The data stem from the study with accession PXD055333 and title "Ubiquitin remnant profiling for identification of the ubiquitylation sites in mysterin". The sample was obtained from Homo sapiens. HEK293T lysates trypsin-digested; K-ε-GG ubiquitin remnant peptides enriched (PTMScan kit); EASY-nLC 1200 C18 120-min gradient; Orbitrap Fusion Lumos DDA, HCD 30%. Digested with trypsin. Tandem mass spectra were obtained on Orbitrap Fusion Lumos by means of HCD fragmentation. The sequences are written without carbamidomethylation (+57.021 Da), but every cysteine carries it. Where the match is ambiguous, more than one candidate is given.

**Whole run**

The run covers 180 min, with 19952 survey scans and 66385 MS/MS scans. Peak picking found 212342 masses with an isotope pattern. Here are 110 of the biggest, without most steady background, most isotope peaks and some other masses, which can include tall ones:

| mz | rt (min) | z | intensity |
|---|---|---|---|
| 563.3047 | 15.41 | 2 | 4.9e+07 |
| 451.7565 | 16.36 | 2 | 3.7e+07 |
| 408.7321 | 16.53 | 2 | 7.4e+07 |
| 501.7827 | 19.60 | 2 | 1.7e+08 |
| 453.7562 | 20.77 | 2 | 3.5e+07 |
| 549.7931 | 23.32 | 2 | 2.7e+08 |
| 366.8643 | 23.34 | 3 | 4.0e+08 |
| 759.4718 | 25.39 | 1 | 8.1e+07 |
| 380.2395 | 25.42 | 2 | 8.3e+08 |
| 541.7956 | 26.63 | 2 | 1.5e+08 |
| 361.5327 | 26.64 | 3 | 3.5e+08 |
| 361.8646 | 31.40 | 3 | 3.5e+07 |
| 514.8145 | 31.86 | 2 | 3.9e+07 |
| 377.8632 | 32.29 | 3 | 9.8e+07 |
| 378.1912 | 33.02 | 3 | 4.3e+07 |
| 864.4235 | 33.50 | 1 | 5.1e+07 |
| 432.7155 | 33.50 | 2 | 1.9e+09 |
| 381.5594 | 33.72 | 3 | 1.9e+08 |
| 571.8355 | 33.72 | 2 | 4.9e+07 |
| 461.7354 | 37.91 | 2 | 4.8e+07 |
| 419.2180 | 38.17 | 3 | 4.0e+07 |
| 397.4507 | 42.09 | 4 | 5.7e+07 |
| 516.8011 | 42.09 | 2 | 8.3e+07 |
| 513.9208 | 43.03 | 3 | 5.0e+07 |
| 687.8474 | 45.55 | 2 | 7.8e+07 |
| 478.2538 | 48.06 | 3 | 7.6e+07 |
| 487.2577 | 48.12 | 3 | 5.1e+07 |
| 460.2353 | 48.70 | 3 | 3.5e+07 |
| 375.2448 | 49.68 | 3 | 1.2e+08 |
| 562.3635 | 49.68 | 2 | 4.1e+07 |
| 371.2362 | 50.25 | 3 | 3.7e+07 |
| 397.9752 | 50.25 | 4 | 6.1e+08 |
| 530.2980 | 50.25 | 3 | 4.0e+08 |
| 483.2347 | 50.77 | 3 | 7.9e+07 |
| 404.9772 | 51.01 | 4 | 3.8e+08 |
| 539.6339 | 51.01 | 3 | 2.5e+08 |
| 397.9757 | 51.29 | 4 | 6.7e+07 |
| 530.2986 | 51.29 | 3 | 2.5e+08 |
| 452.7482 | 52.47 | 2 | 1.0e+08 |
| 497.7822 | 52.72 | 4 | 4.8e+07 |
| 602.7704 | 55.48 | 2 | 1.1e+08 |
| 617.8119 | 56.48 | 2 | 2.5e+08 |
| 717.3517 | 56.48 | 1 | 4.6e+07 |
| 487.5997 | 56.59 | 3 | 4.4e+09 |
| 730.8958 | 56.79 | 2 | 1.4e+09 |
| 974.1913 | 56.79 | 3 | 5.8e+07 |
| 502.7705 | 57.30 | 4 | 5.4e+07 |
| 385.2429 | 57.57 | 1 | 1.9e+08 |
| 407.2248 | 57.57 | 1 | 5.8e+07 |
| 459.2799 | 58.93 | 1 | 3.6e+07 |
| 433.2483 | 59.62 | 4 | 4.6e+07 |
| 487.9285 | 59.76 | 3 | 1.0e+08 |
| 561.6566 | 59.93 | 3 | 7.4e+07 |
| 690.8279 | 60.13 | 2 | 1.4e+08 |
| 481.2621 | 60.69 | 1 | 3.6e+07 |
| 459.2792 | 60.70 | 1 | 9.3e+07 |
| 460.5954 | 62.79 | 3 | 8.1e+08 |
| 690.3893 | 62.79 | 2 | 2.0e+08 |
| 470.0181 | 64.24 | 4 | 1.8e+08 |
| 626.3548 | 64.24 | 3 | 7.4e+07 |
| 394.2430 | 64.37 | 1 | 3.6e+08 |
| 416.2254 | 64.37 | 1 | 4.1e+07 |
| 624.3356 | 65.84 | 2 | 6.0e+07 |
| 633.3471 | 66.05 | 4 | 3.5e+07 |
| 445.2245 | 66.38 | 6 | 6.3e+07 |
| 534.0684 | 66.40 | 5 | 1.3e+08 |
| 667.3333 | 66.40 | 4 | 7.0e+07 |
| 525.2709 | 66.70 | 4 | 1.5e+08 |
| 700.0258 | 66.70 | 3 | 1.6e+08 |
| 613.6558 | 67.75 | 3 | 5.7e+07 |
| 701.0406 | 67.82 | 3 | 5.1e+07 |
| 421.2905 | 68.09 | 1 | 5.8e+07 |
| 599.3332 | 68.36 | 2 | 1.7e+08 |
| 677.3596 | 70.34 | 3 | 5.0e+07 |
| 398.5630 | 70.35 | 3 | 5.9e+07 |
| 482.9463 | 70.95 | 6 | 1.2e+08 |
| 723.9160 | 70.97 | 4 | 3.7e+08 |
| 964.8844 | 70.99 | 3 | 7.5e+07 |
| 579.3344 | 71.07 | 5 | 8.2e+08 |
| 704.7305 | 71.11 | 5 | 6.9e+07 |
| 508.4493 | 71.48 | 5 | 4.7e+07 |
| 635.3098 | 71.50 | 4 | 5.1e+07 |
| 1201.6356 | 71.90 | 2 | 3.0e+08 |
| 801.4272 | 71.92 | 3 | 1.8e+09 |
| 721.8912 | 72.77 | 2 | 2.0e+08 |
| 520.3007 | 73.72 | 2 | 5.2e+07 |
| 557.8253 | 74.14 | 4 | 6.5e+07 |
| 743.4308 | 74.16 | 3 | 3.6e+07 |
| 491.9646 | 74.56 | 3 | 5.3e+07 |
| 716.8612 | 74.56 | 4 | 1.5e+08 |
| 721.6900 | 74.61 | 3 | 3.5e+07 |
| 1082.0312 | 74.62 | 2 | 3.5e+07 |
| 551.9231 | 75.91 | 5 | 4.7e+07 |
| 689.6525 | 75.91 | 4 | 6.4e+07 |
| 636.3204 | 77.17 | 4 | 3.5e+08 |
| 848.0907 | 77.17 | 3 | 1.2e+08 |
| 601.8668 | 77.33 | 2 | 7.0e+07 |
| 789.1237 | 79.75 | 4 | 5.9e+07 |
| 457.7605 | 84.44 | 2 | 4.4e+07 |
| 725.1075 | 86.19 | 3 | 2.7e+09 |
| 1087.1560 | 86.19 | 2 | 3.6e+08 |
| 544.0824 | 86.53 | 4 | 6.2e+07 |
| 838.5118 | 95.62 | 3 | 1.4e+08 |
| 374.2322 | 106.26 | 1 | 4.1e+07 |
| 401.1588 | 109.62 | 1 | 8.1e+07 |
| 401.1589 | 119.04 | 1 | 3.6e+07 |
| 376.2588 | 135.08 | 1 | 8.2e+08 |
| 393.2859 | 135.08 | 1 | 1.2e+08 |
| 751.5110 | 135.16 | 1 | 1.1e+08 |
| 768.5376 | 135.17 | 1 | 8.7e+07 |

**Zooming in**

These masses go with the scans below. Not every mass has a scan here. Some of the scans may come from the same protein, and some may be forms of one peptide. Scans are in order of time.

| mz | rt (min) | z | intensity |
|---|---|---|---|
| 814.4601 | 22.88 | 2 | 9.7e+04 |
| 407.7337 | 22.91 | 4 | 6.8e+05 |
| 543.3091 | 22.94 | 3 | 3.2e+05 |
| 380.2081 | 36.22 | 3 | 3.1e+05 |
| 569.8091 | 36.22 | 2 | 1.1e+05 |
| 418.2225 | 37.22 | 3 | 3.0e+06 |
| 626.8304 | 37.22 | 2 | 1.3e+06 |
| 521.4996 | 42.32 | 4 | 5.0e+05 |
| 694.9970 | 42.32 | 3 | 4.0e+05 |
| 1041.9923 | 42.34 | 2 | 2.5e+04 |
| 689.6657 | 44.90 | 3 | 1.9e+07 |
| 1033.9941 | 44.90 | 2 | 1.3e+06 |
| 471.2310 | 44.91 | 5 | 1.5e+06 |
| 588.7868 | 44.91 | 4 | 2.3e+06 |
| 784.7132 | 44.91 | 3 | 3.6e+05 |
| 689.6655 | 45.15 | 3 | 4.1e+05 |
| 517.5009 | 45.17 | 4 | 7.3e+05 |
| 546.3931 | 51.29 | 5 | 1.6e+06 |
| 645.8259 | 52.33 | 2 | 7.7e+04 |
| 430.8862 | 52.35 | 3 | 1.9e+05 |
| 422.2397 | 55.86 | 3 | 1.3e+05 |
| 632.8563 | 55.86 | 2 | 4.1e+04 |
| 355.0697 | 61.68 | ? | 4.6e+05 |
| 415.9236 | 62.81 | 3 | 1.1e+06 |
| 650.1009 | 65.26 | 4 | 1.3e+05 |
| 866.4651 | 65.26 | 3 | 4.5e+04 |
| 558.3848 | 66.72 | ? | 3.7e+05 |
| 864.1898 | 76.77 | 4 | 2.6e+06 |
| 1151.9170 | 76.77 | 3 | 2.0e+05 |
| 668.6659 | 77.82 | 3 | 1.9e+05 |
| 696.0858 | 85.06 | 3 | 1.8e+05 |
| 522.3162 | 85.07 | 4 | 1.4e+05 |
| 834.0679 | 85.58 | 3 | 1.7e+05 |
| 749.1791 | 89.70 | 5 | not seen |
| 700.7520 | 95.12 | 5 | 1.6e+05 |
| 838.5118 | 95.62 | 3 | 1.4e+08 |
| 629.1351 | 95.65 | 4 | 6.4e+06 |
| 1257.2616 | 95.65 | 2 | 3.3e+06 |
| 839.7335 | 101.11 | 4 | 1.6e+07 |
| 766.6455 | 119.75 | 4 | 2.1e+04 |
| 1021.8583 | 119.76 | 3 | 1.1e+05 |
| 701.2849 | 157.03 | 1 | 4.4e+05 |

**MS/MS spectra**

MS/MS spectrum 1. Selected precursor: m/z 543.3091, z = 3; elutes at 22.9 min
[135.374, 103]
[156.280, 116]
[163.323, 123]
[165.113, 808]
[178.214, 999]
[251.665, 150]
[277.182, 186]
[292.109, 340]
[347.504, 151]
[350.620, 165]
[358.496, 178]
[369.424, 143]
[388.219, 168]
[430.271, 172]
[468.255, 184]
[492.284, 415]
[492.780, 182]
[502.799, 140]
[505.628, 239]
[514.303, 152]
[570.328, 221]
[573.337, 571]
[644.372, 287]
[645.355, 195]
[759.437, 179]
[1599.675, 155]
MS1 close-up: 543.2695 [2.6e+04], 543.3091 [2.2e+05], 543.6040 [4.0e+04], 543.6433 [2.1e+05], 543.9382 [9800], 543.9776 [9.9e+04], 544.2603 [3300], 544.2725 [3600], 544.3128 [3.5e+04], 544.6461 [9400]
Ion assignments: 573.337 -> y6 | 492.284 -> y9++ | 644.372 -> y7 | 570.328 -> y11++ | 645.355 -> b7 | 468.255 -> internal GPK(+114.04)A | 492.780 -> b9++ | 388.219 -> b4
ID: KTSATVGPK(+114.04)APSGGKK, 0.90

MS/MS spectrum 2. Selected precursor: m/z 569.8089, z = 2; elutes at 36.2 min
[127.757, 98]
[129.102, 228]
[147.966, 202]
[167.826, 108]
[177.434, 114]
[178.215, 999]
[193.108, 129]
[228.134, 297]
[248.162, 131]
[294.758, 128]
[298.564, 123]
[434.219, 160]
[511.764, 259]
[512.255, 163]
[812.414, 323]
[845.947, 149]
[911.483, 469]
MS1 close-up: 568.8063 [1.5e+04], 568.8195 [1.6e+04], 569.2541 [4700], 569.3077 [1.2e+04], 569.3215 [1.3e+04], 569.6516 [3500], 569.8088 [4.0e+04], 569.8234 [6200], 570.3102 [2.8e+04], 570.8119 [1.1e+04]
Ion assignments: 911.483 -> y8 | 812.414 -> y7 | 228.134 -> b2 | 511.764 -> y9-NH3++ | 129.102 -> y1-H2O | 248.162 -> y2
ID: VQVSYKGETK, 0.90

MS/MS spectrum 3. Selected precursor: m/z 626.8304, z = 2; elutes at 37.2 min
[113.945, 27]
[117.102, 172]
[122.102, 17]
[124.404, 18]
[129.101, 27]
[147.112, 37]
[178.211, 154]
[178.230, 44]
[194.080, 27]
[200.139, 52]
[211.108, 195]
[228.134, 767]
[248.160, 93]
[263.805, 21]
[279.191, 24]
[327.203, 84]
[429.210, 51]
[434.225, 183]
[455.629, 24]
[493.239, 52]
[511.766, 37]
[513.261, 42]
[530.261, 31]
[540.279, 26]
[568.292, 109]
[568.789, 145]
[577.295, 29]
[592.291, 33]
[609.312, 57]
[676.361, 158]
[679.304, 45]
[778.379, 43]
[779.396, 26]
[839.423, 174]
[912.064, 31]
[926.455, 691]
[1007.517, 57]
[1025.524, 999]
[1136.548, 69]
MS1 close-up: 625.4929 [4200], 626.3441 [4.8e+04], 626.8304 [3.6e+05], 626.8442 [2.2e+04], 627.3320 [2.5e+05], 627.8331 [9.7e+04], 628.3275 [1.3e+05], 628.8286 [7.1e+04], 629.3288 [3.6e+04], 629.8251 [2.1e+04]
Relative to scan 2, this peptide measures about 114.04 Da heavier. The peaks in common include that scan's b2 and y2. Moved by the same mass: scan 2's y7 to 926.455, y8 to 1025.524.
Ion assignments: 1025.524 -> y8 | 228.134 -> b2 | 926.455 -> y7 | 211.108 -> b2-NH3 | 434.225 -> y4 | 839.423 -> y6 | 676.361 -> y5 | 568.789 -> y9-H2O++ isotope | 568.292 -> y9-H2O++ | 248.160 -> y2 | 327.203 -> b3 | 1136.548 -> y9-NH3 | 1007.517 -> y8-H2O | 200.139 -> a2 | 493.239 -> internal SYK(+114.04) | 429.210 -> internal K(+114.04)GE | 513.261 -> y8++ | 147.112 -> y1 | 577.295 -> b5 | 129.101 -> y1-H2O
ID: VQVSYK(+114.04)GETK, 0.99

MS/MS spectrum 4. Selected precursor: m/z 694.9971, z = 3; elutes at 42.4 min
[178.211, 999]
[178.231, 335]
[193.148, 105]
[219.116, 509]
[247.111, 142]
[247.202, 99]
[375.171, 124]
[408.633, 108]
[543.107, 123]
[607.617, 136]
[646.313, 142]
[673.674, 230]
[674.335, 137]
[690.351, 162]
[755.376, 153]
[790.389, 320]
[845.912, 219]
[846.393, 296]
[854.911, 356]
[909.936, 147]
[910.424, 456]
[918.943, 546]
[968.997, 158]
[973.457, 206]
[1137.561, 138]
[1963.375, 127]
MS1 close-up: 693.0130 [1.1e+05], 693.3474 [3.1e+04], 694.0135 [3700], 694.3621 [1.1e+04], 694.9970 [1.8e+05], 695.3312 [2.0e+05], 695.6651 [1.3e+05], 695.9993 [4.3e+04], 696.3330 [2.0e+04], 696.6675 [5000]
Ion assignments: 918.943 -> y14++ | 219.116 -> a2 | 910.424 -> y14-NH3++ | 854.911 -> y13++ | 790.389 -> y12++ | 846.393 -> y7 | 845.912 -> y13-H2O++ | 690.351 -> y10++ | 909.936 -> y14-H2O++ | 247.111 -> b2 | 646.313 -> y5 | 1137.561 -> y9 | 375.171 -> b3
ID: M(+15.99)VQEAEK(+114.04)YKAEDEVQR, 0.85 or M(+15.99)VQEAEKYK(+114.04)AEDEVQR, 0.05

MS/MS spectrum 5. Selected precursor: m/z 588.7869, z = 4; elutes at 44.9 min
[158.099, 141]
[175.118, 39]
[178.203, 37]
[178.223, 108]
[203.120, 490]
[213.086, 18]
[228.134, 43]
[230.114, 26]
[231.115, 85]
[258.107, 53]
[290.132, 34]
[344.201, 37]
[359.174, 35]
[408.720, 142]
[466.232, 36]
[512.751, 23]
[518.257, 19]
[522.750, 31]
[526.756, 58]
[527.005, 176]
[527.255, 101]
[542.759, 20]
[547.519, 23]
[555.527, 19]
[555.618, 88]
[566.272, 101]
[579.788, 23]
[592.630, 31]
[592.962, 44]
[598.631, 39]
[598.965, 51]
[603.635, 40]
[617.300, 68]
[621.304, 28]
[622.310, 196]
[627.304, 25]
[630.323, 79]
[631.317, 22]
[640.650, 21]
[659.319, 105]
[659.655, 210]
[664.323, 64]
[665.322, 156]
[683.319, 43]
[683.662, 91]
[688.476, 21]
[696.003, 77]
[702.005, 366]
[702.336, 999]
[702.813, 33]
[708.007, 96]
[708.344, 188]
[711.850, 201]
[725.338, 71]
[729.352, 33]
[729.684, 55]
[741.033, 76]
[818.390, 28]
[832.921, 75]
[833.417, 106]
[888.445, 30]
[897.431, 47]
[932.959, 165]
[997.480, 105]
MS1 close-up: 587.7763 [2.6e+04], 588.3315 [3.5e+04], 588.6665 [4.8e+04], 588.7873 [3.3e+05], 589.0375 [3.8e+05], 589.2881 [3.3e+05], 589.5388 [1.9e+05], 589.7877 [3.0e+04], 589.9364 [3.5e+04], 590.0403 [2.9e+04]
Ion assignments: 702.336 -> b11-H2O++ | 203.120 -> a2 | 711.850 -> y11++ | 622.310 -> y14+++ | 708.344 -> y16+++ isotope | 932.959 -> y14++ | 665.322 -> y15+++ | 408.720 -> y6++ | 833.417 -> y12++ isotope | 997.480 -> y15++ | 566.272 -> y9++ | 708.007 -> y16+++ | 683.662 -> b16+++ | 555.618 -> y12+++ | 231.115 -> b2 | 630.323 -> y10++ | 741.033 -> y17+++ | 832.921 -> y12++ | 258.107 -> internal QE | 598.965 -> y13+++ isotope | 897.431 -> y13++ | 228.134 -> internal VQ | 175.118 -> y1 | 598.631 -> y13+++ | 344.201 -> y5++ | 466.232 -> y7++ | 359.174 -> b3 | 888.445 -> y13-H2O++ | 230.114 -> internal QE-CO
ID: MVQEAEK(+114.04)YKAEDEVQRER, 0.99

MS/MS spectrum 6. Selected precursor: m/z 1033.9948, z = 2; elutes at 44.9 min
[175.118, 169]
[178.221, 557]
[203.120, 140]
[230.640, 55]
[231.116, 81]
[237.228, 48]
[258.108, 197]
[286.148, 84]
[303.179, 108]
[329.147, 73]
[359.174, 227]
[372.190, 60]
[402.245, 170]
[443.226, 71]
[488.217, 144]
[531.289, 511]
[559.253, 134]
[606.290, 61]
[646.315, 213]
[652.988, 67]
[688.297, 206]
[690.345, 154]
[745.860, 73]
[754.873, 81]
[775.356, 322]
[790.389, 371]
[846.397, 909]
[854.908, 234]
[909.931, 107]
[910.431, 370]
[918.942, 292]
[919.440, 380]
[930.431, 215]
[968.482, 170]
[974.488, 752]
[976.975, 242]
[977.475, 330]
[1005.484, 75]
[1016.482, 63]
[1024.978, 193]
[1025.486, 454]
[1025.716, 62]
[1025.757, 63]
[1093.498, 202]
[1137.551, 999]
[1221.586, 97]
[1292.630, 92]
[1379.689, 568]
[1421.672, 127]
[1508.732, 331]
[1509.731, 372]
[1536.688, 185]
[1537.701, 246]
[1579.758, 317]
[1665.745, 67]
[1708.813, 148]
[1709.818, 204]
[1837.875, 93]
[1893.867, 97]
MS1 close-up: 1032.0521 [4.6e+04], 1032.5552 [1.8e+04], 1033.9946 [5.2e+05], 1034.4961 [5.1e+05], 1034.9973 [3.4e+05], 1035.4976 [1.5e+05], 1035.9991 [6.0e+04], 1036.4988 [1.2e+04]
Against scan 4, the neutral mass is about 15.99 Da lighter. The peaks in common include scan 4's y5, y7, y9, y10++, y12++, y13++ and y14++. Moved by the same mass: scan 4's b2 to 231.116, b3 to 359.174.
Ion assignments: 1137.551 -> y9 | 846.397 -> y7 | 974.488 -> y8 | 1379.689 -> y10 | 531.289 -> y4 | 1025.486 -> prec-NH3++ | 919.440 -> y14++ isotope | 1509.731 -> y11 isotope | 790.389 -> y12++ | 910.431 -> y14-NH3++ | 1508.732 -> y11 | 775.356 -> y6 | 1579.758 -> y12 | 918.942 -> y14++ | 1537.701 -> b12 isotope | 854.908 -> y13++ | 359.174 -> b3 | 930.431 -> b7 | 646.315 -> y5 | 688.297 -> b6 | 1709.818 -> y13 isotope | 1093.498 -> b8 | 258.108 -> internal QE | 1536.688 -> b12 | 402.245 -> y3 | 175.118 -> y1 | 690.345 -> y10++ | 1708.813 -> y13 | 488.217 -> b4 | 203.120 -> a2 | 559.253 -> b5 | 1421.672 -> b11 | 303.179 -> y2 | 909.931 -> y14-H2O++ | 1221.586 -> b9 | 1292.630 -> b10 | 286.148 -> y2-NH3 | 231.116 -> b2 | 754.873 -> y11++ | 745.860 -> y11-H2O++ | 329.147 -> internal QEA | 443.226 -> internal AEK(+114.04) | 1665.745 -> b13 | 606.290 -> internal AEK(+114.04)Y | 372.190 -> internal EK(+114.04)
ID: MVQEAEK(+114.04)YKAEDEVQR, 0.99

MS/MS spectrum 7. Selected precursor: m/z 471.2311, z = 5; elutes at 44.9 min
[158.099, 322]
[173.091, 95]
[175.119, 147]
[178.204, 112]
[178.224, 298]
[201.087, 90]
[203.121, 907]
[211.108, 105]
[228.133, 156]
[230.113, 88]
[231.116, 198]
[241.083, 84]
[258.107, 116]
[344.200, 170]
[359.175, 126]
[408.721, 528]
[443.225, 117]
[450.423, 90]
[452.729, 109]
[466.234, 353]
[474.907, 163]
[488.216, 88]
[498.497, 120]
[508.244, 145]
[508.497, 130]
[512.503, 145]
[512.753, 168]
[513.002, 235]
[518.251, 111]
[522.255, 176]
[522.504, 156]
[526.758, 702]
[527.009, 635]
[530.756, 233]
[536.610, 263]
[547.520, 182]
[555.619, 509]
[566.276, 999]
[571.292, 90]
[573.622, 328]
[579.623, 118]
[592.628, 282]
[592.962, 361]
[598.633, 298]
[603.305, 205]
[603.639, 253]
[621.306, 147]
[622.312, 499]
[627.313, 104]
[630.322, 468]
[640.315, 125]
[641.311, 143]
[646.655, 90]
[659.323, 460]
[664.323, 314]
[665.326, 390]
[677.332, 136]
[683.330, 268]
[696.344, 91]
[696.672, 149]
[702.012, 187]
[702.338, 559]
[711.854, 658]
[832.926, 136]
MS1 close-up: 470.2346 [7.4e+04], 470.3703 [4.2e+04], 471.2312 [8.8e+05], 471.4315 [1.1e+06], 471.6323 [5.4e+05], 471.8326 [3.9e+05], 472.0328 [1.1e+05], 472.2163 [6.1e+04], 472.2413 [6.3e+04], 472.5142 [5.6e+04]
Same neutral mass as scan 5, in a different charge state and at about the same time. The peaks in common include scan 5's y9++, y10++, y11++, y12++, y12+++, y13+++, y14+++ and y15+++.
Ion assignments: 566.276 -> y9++ | 203.121 -> a2 | 711.854 -> y11++ | 702.338 -> b11-H2O++ | 408.721 -> y6++ | 555.619 -> y12+++ | 622.312 -> y14+++ | 630.322 -> y10++ | 665.326 -> y15+++ | 466.234 -> y7++ | 598.633 -> y13+++ | 530.756 -> y8++ | 231.116 -> b2 | 344.200 -> y5++ | 474.907 -> y11+++ | 228.133 -> internal VQ | 175.119 -> y1 | 832.926 -> y12++ | 359.175 -> b3 | 443.225 -> internal AEK(+114.04) | 258.107 -> internal QE | 173.091 -> internal EA-CO | 201.087 -> internal EA | 571.292 -> y4-NH3 | 488.216 -> b4 | 230.113 -> internal QE-CO
ID: MVQEAEK(+114.04)YKAEDEVQRER, 0.99

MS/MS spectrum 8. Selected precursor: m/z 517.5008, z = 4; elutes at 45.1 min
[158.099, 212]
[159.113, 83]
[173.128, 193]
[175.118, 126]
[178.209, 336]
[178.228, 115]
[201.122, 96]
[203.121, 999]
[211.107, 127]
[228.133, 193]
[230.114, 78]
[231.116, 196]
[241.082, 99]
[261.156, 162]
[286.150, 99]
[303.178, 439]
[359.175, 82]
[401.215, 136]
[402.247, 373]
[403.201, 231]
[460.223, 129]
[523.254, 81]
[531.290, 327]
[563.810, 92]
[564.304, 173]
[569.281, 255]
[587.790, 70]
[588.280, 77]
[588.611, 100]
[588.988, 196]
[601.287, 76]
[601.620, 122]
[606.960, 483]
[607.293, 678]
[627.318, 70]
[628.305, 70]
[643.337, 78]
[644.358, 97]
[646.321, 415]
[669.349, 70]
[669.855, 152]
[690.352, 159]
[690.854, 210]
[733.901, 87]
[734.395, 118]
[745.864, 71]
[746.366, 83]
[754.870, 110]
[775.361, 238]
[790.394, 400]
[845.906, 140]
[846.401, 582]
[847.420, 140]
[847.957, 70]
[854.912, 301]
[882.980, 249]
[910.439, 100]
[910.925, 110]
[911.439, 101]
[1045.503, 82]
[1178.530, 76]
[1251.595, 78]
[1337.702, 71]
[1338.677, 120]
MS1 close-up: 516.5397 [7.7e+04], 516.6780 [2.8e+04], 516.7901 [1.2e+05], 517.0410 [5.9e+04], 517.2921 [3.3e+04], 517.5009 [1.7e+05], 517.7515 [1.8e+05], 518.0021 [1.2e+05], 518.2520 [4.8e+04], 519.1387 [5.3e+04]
The same neutral mass as scan 6, in a different charge state and at about the same time. Shared peaks include scan 6's y4, y5, y6, y7, y10++, y11++, y12++ and y13++.
Ion assignments: 203.121 -> a2 | 846.401 -> y7 | 303.178 -> y2 | 646.321 -> y5 | 790.394 -> y12++ | 402.247 -> y3 | 531.290 -> y4 | 854.912 -> y13++ | 569.281 -> y9++ | 775.361 -> y6 | 690.854 -> y10++ isotope | 231.116 -> b2 | 228.133 -> internal VQ | 690.352 -> y10++ | 845.906 -> y13-H2O++ | 175.118 -> y1 | 754.870 -> y11++ | 910.439 -> y14-NH3++ | 286.150 -> y2-NH3 | 746.366 -> y11-NH3++ | 359.175 -> b3 | 745.864 -> y11-H2O++ | 628.305 -> y5-H2O
ID: MVQEAEK(+114.04)YKAEDEVQR, 0.85 or MVQEAEKYK(+114.04)AEDEVQR, 0.15

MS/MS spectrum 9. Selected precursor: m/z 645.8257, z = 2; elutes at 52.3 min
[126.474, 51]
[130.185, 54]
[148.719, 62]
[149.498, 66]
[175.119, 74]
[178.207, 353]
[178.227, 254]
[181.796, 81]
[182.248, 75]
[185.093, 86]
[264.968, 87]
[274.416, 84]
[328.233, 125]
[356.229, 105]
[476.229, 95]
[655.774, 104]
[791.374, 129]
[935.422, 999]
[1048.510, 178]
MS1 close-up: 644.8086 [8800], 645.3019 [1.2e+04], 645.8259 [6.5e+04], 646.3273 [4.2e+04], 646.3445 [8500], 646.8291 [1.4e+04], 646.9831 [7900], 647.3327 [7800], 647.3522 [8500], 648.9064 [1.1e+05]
Ion assignments: 935.422 -> y8 | 1048.510 -> y9 | 791.374 -> y6 | 328.233 -> a2 | 356.229 -> b2 | 476.229 -> y3 | 175.119 -> y1
ID: K(+114.04)LGSSLDWDR, 0.99

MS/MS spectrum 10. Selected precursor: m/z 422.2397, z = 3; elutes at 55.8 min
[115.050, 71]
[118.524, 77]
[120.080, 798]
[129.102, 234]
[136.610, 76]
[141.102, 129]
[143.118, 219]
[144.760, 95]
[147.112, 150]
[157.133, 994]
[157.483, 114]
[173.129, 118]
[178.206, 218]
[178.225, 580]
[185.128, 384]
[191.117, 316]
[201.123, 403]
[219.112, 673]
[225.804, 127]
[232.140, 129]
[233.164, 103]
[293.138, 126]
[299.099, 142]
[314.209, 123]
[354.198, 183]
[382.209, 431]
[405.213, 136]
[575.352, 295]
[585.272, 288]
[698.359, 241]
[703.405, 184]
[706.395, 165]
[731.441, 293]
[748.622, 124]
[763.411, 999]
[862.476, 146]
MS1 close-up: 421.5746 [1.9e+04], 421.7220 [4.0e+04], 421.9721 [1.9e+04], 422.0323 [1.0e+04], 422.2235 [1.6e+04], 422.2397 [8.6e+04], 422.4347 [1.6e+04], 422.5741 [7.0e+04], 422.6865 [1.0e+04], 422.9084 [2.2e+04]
Ion assignments: 763.411 -> y5 | 157.133 -> a2 | 120.080 -> Imm-F | 382.209 -> y5++ | 185.128 -> b2 | 129.102 -> y1-H2O | 147.112 -> y1 | 862.476 -> y6
ID: ALFAVPK(+114.04)NYK, 0.90

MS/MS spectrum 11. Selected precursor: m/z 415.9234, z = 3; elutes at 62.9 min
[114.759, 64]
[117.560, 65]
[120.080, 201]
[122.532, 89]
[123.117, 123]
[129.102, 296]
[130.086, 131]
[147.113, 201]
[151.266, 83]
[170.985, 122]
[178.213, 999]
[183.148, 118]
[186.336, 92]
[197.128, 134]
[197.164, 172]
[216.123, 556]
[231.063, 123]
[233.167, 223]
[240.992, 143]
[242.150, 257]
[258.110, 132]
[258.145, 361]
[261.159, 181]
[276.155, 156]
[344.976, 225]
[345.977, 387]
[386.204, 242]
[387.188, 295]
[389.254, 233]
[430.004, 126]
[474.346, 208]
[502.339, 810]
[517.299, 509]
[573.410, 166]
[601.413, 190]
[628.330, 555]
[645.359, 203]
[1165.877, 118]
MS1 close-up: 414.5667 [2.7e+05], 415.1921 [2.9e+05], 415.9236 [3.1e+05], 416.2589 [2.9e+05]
Ion assignments: 502.339 -> b4 | 628.330 -> y5-NH3 | 517.299 -> y4 | 258.145 -> y2-H2O | 129.102 -> y1-H2O | 387.188 -> y3-NH3 | 242.150 -> internal QL | 386.204 -> y3-H2O | 389.254 -> b3 | 233.167 -> internal LF-CO | 474.346 -> a4 | 645.359 -> y5 | 147.113 -> y1 | 120.080 -> Imm-F | 601.413 -> b5 | 261.159 -> internal LF | 573.410 -> a5 | 276.155 -> y2 | 258.110 -> internal QE | 130.086 -> y1-NH3
ID: KLFLVQLQEK, 0.99

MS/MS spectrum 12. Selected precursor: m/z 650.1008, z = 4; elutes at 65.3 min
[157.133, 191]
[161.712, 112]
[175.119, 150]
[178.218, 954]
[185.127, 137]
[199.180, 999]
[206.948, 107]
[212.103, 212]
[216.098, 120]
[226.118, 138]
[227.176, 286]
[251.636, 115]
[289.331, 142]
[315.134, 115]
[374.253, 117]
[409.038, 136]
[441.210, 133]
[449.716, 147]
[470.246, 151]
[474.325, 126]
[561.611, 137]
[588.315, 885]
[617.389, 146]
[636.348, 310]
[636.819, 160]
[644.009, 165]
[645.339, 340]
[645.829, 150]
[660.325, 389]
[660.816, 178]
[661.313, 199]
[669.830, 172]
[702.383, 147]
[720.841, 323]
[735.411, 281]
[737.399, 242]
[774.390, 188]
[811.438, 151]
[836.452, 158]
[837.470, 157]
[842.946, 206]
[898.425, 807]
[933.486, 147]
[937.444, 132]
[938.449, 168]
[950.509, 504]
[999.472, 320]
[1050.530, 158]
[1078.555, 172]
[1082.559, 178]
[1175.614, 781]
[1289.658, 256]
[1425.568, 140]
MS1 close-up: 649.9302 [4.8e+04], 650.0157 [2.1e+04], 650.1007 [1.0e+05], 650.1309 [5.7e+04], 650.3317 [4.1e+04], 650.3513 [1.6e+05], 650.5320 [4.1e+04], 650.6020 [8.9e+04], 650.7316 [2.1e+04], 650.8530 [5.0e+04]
Ion assignments: 199.180 -> a2 | 588.315 -> y10++ | 1175.614 -> y10 | 950.509 -> y8 | 645.339 -> y11++ | 636.348 -> y5 | 227.176 -> b2 | 735.411 -> y6 | 1289.658 -> y11 | 737.399 -> y13++ | 212.103 -> internal NP | 157.133 -> internal AL-CO | 1078.555 -> y9 | 636.819 -> y11-NH3++ | 836.452 -> y7 | 175.119 -> y1 | 933.486 -> y8-NH3 | 226.118 -> internal PQ | 185.127 -> internal AL | 441.210 -> internal PQNT | 216.098 -> internal NT | 374.253 -> y3
ID: LIGDAAK(+114.04)NQVALNPQNTVFDAKR, 0.99

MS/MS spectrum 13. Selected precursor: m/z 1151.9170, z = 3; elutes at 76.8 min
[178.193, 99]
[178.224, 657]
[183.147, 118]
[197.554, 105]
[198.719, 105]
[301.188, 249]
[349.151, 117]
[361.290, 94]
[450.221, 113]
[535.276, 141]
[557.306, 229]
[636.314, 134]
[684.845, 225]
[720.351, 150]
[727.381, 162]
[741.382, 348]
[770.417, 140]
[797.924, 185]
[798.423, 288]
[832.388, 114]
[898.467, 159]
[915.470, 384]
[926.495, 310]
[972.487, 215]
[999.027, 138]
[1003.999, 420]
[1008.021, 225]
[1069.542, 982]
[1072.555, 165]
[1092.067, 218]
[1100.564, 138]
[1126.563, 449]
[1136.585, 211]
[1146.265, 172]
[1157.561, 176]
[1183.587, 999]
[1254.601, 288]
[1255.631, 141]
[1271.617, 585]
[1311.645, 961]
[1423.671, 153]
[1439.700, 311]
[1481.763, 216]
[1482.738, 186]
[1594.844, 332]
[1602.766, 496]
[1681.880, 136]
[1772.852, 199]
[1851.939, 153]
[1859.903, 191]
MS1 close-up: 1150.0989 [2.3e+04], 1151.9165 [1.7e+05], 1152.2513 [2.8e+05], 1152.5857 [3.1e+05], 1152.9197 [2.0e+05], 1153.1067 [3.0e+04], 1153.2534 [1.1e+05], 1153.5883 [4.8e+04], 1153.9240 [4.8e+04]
Ion assignments: 1183.587 -> y14 | 1069.542 -> y12 | 1311.645 -> y16 | 1271.617 -> b9 | 1602.766 -> y18 | 1126.563 -> y13 | 915.470 -> y10 | 741.382 -> b11++ | 1594.844 -> b12 | 1439.700 -> y17 | 926.495 -> b15++ | 798.423 -> b12++ isotope | 301.188 -> y3 | 557.306 -> y6 | 684.845 -> b10++ | 1008.021 -> b16++ | 1092.067 -> y24++ | 1481.763 -> b11 | 972.487 -> y11 | 1772.852 -> y20 | 1859.903 -> y21 | 797.924 -> b12++ | 1157.561 -> b8 | 898.467 -> b6 | 720.351 -> y17++ | 535.276 -> y12++ | 770.417 -> b5 | 999.027 -> b16-H2O++ | 1100.564 -> b18++ | 1681.880 -> b13 | 636.314 -> b9++ | 349.151 -> internal YQG
ID: RK(+114.04)ELEQVCNPIISGLYQGAGGPGPGGFGAQGPK, 0.99

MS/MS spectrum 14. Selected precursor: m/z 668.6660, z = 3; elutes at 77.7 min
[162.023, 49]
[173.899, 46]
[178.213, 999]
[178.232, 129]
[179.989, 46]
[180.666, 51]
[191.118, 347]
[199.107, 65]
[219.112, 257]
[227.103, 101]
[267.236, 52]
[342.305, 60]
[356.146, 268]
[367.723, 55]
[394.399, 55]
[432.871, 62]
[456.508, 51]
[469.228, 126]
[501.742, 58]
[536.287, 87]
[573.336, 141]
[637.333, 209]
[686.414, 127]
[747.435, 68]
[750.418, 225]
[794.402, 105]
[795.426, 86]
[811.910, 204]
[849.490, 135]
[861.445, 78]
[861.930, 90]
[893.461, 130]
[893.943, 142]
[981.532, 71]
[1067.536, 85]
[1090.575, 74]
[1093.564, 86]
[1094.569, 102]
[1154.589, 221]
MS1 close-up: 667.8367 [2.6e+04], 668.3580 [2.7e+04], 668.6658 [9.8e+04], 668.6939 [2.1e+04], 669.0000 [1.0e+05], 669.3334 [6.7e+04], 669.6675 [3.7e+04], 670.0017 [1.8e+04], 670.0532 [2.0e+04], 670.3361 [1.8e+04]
Ion assignments: 191.118 -> a2 | 356.146 -> internal PEE | 219.112 -> b2 | 750.418 -> y5 | 1154.589 -> y9 | 637.333 -> y4 | 811.910 -> y13++ | 573.336 -> y4-CH4SO | 849.490 -> y6 | 469.228 -> internal PEEI | 536.287 -> y3
ID: AFYPEEISSMVLTK(+114.04)M(+15.99)K, 0.85 or other, 0.15

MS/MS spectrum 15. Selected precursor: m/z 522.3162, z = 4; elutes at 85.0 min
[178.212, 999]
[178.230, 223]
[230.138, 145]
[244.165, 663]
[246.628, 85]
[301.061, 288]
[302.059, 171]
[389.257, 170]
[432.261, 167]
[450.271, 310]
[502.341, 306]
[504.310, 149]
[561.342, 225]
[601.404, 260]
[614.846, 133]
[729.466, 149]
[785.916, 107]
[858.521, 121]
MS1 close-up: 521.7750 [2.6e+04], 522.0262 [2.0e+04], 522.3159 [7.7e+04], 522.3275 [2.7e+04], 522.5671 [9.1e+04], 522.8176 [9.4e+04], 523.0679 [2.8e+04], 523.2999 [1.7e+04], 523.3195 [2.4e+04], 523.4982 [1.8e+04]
Compared with scan 11, this peptide measures about 840.49 Da heavier. Shared peaks include scan 11's b3, b4 and b5.
Ion assignments: 244.165 -> y2 | 502.341 -> b4 | 601.404 -> b5 | 561.342 -> y5 | 389.257 -> b3 | 729.466 -> b6
ID: KLFLVQLQEK(+114.04)ALFAVPK, 0.90

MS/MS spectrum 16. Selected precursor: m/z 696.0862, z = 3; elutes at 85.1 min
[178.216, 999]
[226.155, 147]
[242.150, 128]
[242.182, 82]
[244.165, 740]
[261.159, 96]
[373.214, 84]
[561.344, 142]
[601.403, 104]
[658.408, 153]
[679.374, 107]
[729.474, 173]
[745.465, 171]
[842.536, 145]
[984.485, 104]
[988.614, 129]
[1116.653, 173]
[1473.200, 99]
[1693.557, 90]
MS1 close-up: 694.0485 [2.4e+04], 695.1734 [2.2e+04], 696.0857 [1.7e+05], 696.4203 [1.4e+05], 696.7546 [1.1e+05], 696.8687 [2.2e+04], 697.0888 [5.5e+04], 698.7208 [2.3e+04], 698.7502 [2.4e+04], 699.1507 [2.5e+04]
The same neutral mass as scan 15, in a different charge state and at about the same time. Shared peaks include that scan's b5, b6, y2 and y5.
Ion assignments: 244.165 -> y2 | 729.474 -> b6 | 1116.653 -> y9 | 745.465 -> y7 | 226.155 -> y2-H2O | 842.536 -> b7 | 561.344 -> y5 | 242.150 -> internal QL | 601.403 -> b5 | 261.159 -> internal LF | 242.182 -> b2
ID: KLFLVQLQEK(+114.04)ALFAVPK, 0.99

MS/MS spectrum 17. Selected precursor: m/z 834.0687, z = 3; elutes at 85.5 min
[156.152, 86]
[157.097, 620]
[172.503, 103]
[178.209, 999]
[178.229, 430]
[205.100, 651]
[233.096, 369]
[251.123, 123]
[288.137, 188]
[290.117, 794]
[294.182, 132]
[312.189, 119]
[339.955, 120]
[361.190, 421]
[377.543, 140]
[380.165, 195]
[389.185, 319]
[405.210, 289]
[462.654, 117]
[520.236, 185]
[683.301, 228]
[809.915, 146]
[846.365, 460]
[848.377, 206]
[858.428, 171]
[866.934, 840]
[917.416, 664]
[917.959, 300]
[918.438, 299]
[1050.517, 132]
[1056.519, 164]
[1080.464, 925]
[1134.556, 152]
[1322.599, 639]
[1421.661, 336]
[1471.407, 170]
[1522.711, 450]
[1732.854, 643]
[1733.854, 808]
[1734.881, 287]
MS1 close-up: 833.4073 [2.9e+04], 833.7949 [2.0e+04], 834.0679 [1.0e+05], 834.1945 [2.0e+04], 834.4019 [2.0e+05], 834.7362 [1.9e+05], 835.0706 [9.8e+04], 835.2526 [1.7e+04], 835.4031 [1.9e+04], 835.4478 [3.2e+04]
Ion assignments: 1080.464 -> y8 | 866.934 -> y13++ | 1733.854 -> y13 isotope | 290.117 -> b3 | 205.100 -> a2 | 1732.854 -> y13 | 1322.599 -> y9 | 157.097 -> internal GV | 846.365 -> y6 | 1522.711 -> y11 | 361.190 -> a4 | 233.096 -> b2 | 1421.661 -> y10 | 389.185 -> b4 | 405.210 -> y3 | 683.301 -> y5 | 380.165 -> internal MFT | 288.137 -> internal MGV | 858.428 -> y13-NH3++ | 1056.519 -> y16++ | 1134.556 -> y18++
ID: TMGVMFTPLTVK(+114.04)YAYYDTER, 0.99

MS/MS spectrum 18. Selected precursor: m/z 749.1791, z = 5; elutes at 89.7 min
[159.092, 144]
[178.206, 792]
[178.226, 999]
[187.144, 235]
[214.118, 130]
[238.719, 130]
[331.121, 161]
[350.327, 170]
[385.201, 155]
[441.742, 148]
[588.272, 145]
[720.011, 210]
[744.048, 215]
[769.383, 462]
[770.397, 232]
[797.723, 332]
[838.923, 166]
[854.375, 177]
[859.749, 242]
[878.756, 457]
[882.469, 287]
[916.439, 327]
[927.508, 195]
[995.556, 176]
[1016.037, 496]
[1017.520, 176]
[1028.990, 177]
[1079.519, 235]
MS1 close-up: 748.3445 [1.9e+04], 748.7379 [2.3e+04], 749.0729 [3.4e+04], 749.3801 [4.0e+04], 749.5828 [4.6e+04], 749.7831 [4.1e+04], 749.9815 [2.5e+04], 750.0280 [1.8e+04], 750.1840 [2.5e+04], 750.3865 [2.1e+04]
Ion assignments: 769.383 -> b6 | 878.756 -> y22+++ | 797.723 -> y20+++ | 916.439 -> y23+++ | 882.469 -> b7 | 859.749 -> y21+++ | 854.375 -> y6 | 995.556 -> b8 | 385.201 -> b6++ | 441.742 -> b7++ | 588.272 -> y4 | 159.092 -> Imm-W
ID: K(+114.04)VSPNELILGWYATGHDITEHSVLIHEYYSR, 0.90

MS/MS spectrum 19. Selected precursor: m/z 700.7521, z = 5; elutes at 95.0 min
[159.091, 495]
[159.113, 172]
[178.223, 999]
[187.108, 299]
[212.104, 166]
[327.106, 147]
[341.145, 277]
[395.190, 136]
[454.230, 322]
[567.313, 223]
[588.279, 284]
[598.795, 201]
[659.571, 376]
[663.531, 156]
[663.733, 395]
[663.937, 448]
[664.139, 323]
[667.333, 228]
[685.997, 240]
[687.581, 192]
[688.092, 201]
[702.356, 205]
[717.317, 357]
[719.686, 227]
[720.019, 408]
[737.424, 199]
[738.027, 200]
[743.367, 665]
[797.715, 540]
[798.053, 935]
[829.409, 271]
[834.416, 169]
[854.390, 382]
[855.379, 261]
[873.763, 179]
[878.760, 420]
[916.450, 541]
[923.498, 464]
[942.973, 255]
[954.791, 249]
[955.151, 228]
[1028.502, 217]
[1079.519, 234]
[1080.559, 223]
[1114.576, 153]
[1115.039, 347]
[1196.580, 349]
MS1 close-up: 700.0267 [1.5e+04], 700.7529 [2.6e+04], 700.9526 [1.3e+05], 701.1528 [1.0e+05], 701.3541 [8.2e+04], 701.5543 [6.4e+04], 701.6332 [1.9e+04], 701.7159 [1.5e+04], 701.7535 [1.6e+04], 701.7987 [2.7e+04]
Compared with scan 18, the neutral mass is about 242.13 Da lighter. The peaks in common include scan 18's y4, y6, y20+++, y22+++ and y23+++.
Ion assignments: 798.053 -> y20+++ isotope | 743.367 -> y19+++ | 916.450 -> y23+++ | 797.715 -> y20+++ | 159.091 -> Imm-W | 663.937 -> y28^5 2nd isotope | 878.760 -> y22+++ | 720.019 -> y18+++ isotope | 663.733 -> y28^5 isotope | 854.390 -> y6 | 717.317 -> y5 | 664.139 -> y28^5 3rd isotope | 454.230 -> internal PNEL | 187.108 -> b2 | 588.279 -> y4 | 341.145 -> internal PNE | 685.997 -> y17+++ | 719.686 -> y18+++ | 567.313 -> internal PNELI | 1080.559 -> y8 | 1028.502 -> y17++ | 702.356 -> y11++ | 159.113 -> a2 | 663.531 -> y28^5
ID: VSPNELILGWYATGHDITEHSVLIHEYYSR, 0.90

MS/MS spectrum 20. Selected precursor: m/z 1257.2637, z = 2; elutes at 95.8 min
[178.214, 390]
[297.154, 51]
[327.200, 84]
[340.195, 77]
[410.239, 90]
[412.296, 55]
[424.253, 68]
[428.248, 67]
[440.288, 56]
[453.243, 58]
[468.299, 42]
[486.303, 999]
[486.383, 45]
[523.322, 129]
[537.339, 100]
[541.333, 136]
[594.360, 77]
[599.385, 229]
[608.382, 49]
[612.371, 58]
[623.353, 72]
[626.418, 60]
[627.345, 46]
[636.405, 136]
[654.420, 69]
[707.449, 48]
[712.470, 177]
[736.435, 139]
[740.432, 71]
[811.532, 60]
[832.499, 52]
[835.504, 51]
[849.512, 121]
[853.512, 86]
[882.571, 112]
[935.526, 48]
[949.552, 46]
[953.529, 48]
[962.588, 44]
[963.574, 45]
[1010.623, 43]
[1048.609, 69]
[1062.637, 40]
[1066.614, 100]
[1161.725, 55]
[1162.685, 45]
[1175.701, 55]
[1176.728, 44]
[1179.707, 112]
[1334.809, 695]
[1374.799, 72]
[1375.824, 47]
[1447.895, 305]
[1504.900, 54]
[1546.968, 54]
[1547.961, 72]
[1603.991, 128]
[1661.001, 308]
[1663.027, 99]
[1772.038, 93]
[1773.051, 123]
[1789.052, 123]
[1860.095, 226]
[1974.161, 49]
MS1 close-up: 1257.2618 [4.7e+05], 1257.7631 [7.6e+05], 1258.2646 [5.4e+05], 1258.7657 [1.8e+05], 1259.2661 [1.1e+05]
Ion assignments: 486.303 -> y3 | 1334.809 -> y11 | 1661.001 -> y15 | 1447.895 -> y12 | 599.385 -> y4 | 1860.095 -> y17 | 712.470 -> y5 | 636.405 -> b7-H2O | 541.333 -> b6 | 523.322 -> b6-H2O | 1603.991 -> y14 | 1773.051 -> y16-NH3 isotope | 1789.052 -> y16 | 1179.707 -> b13 | 882.571 -> y7 | 1066.614 -> b12 | 1772.038 -> y16-NH3 | 853.512 -> b9 | 327.200 -> internal LGGV | 340.195 -> internal PK(+114.04) | 1547.961 -> y13 isotope | 623.353 -> internal PNIQAV | 654.420 -> b7 | 1048.609 -> b12-H2O | 424.253 -> internal VLPN | 811.532 -> y6 | 626.418 -> a7 | 453.243 -> internal PNIQ | 440.288 -> b5 | 1175.701 -> b23-NH3++ | 1546.968 -> y13 | 835.504 -> b9-H2O | 707.449 -> b8-H2O | 949.552 -> b11-H2O | 1162.685 -> b13-NH3 | 1010.623 -> y8
ID: LLGGVTIAQGGVLPNIQAVLLPK(+114.04)K, 0.99

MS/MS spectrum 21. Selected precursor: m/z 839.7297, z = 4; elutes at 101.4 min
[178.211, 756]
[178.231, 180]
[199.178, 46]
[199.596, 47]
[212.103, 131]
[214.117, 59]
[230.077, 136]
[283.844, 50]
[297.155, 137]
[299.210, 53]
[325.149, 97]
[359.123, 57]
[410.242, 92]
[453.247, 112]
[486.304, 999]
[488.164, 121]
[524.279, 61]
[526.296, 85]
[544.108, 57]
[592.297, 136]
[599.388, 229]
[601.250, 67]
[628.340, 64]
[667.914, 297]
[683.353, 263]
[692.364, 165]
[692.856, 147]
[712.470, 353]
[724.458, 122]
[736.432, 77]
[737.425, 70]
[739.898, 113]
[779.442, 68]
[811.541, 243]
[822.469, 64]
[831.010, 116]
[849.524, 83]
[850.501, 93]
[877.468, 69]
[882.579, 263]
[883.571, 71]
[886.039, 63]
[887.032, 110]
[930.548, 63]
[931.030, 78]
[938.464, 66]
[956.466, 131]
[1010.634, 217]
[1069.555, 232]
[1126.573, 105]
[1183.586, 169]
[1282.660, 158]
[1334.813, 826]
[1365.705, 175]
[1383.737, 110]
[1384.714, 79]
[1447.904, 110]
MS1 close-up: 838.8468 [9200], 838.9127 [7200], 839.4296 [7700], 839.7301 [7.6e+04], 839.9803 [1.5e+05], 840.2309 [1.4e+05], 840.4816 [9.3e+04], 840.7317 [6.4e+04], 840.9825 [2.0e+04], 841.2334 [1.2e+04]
Compared with scan 20, the neutral mass is about 842.38 Da heavier. Recurring here: scan 20's y3, y4, y5, y6, y7, y8, y11 and y12. Moved by the same mass: scan 20's b5 to 1282.660 (b12 here), b6 to 1383.737 (b13 here).
Ion assignments: 486.304 -> y3 | 1334.813 -> y11 | 712.470 -> y5 | 667.914 -> y11++ | 683.353 -> b13-H2O++ | 882.579 -> y7 | 811.541 -> y6 | 1069.555 -> b9 | 599.388 -> y4 | 1010.634 -> y8 | 1365.705 -> b13-H2O | 1183.586 -> b11 | 692.364 -> b13++ | 1282.660 -> b12 | 230.077 -> b2 | 592.297 -> b11++ | 956.466 -> b8 | 212.103 -> internal PN | 724.458 -> y12++ | 488.164 -> b4 | 831.010 -> y15++ | 739.898 -> b14-H2O++ | 453.247 -> internal PNIQ | 1383.737 -> b13 | 1447.904 -> y12 | 1126.573 -> b10 | 601.250 -> b5 | 938.464 -> b8-H2O | 930.548 -> y17++ | 214.117 -> internal GGV | 359.123 -> b3
ID: NDEELNKLLGGVTIAQGGVLPNIQAVLLPK(+114.04)K, 0.99

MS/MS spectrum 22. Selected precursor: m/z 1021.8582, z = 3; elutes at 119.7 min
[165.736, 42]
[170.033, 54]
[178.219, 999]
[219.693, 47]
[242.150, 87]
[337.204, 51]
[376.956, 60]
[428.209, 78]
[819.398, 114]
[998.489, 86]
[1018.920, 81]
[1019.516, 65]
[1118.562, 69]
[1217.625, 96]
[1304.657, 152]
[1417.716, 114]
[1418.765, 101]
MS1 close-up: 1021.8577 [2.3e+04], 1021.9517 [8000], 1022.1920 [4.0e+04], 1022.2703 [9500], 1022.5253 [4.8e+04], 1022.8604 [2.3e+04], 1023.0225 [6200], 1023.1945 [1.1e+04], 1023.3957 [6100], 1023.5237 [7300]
Ion assignments: 1304.657 -> y12 | 819.398 -> y8 | 1417.716 -> y13 | 1217.625 -> y11 | 242.150 -> b2 | 428.209 -> b4 | 1118.562 -> y20++
ID: IQDALSTVLQYAEDVLSGK(+114.04)VSADNTVGR, 0.90

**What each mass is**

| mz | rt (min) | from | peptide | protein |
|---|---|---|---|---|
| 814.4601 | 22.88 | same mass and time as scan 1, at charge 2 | KTSATVGPK(+114.04)APSGGKK | H2AX |
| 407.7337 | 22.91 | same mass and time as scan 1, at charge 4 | KTSATVGPK(+114.04)APSGGKK | H2AX |
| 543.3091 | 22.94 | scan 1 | KTSATVGPK(+114.04)APSGGKK | H2AX |
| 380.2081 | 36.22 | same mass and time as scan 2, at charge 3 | VQVSYKGETK | HSPA1A |
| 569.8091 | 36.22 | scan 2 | VQVSYKGETK | HSPA1A |
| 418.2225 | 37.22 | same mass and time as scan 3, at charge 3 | VQVSYK(+114.04)GETK | HSPA1A |
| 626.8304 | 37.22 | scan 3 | VQVSYK(+114.04)GETK | HSPA1A |
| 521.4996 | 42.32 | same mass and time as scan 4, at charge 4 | M(+15.99)VQEAEK(+114.04)YKAEDEVQR (site uncertain) | HSPA1A |
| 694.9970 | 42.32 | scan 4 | M(+15.99)VQEAEK(+114.04)YKAEDEVQR (site uncertain) | HSPA1A |
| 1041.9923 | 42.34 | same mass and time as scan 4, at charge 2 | M(+15.99)VQEAEK(+114.04)YKAEDEVQR (site uncertain) | HSPA1A |
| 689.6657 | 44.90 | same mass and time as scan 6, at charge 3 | MVQEAEK(+114.04)YKAEDEVQR | HSPA1A |
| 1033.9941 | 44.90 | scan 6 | MVQEAEK(+114.04)YKAEDEVQR | HSPA1A |
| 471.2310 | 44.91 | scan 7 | MVQEAEK(+114.04)YKAEDEVQRER | HSPA1A |
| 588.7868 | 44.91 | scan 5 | MVQEAEK(+114.04)YKAEDEVQRER | HSPA1A |
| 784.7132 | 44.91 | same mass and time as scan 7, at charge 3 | MVQEAEK(+114.04)YKAEDEVQRER | HSPA1A |
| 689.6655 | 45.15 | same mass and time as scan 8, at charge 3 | MVQEAEK(+114.04)YKAEDEVQR (site uncertain) | HSPA1A |
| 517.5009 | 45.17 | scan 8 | MVQEAEK(+114.04)YKAEDEVQR (site uncertain) | HSPA1A |
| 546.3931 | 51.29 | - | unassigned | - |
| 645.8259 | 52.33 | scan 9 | K(+114.04)LGSSLDWDR | VARS1 |
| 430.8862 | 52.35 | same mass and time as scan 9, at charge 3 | K(+114.04)LGSSLDWDR | VARS1 |
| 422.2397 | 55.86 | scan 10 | ALFAVPK(+114.04)NYK | NUDT21 |
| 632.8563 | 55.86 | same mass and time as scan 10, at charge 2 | ALFAVPK(+114.04)NYK | NUDT21 |
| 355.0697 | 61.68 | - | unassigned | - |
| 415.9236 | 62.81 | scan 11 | KLFLVQLQEK | NUDT21 |
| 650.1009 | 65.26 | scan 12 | LIGDAAK(+114.04)NQVALNPQNTVFDAKR | HSPA1A |
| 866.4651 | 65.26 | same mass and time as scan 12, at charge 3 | LIGDAAK(+114.04)NQVALNPQNTVFDAKR | HSPA1A |
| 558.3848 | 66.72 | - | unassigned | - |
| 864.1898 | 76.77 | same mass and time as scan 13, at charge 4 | RK(+114.04)ELEQVCNPIISGLYQGAGGPGPGGFGAQGPK | HSPA1A |
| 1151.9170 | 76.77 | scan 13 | RK(+114.04)ELEQVCNPIISGLYQGAGGPGPGGFGAQGPK | HSPA1A |
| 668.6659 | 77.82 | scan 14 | AFYPEEISSMVLTK(+114.04)M(+15.99)K | HSPA1A |
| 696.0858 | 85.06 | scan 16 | KLFLVQLQEK(+114.04)ALFAVPK | NUDT21 |
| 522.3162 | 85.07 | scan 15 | KLFLVQLQEK(+114.04)ALFAVPK | NUDT21 |
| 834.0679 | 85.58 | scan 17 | TMGVMFTPLTVK(+114.04)YAYYDTER | EIF3F |
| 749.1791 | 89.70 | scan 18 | K(+114.04)VSPNELILGWYATGHDITEHSVLIHEYYSR | EIF3F |
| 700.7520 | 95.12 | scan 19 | VSPNELILGWYATGHDITEHSVLIHEYYSR | EIF3F |
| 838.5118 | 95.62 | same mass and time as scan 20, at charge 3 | LLGGVTIAQGGVLPNIQAVLLPK(+114.04)K | H2AX (or a close relative) |
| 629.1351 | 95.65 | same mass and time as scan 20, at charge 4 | LLGGVTIAQGGVLPNIQAVLLPK(+114.04)K | H2AX (or a close relative) |
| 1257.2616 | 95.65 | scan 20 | LLGGVTIAQGGVLPNIQAVLLPK(+114.04)K | H2AX (or a close relative) |
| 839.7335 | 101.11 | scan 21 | NDEELNKLLGGVTIAQGGVLPNIQAVLLPK(+114.04)K | H2AX (or a close relative) |
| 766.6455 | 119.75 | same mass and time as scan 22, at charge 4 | IQDALSTVLQYAEDVLSGK(+114.04)VSADNTVGR | EIF3F |
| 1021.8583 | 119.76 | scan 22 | IQDALSTVLQYAEDVLSGK(+114.04)VSADNTVGR | EIF3F |
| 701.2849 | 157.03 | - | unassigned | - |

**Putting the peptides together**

- Scans 1, 20 and 21: 3 peptides of Histone H2AX (H2AX, P16104). These scans cover residues 90-135 of its 143 residues. 2 of the peptides could also come from a close relative.
- Scans 2, 3, 4, 5, 6, 7, 8, 12, 13 and 14: 6 peptides of Heat shock 70 kDa protein 1A (HSPA1A, P0DMV8). These scans cover residues 50-72, 103-128, 518-535 and 596-628 of its 641 residues.
- Scans 10, 11, 15 and 16: 3 peptides of Cleavage and polyadenylation specificity factor subunit 5 (NUDT21, O43809). These scans cover residues 173-192 of its 227 residues.
- Scans 17, 18, 19 and 22: 4 peptides of Eukaryotic translation initiation factor 3 subunit F (EIF3F, O00303). These scans cover residues 162-192, 227-246 and 279-306 of its 357 residues.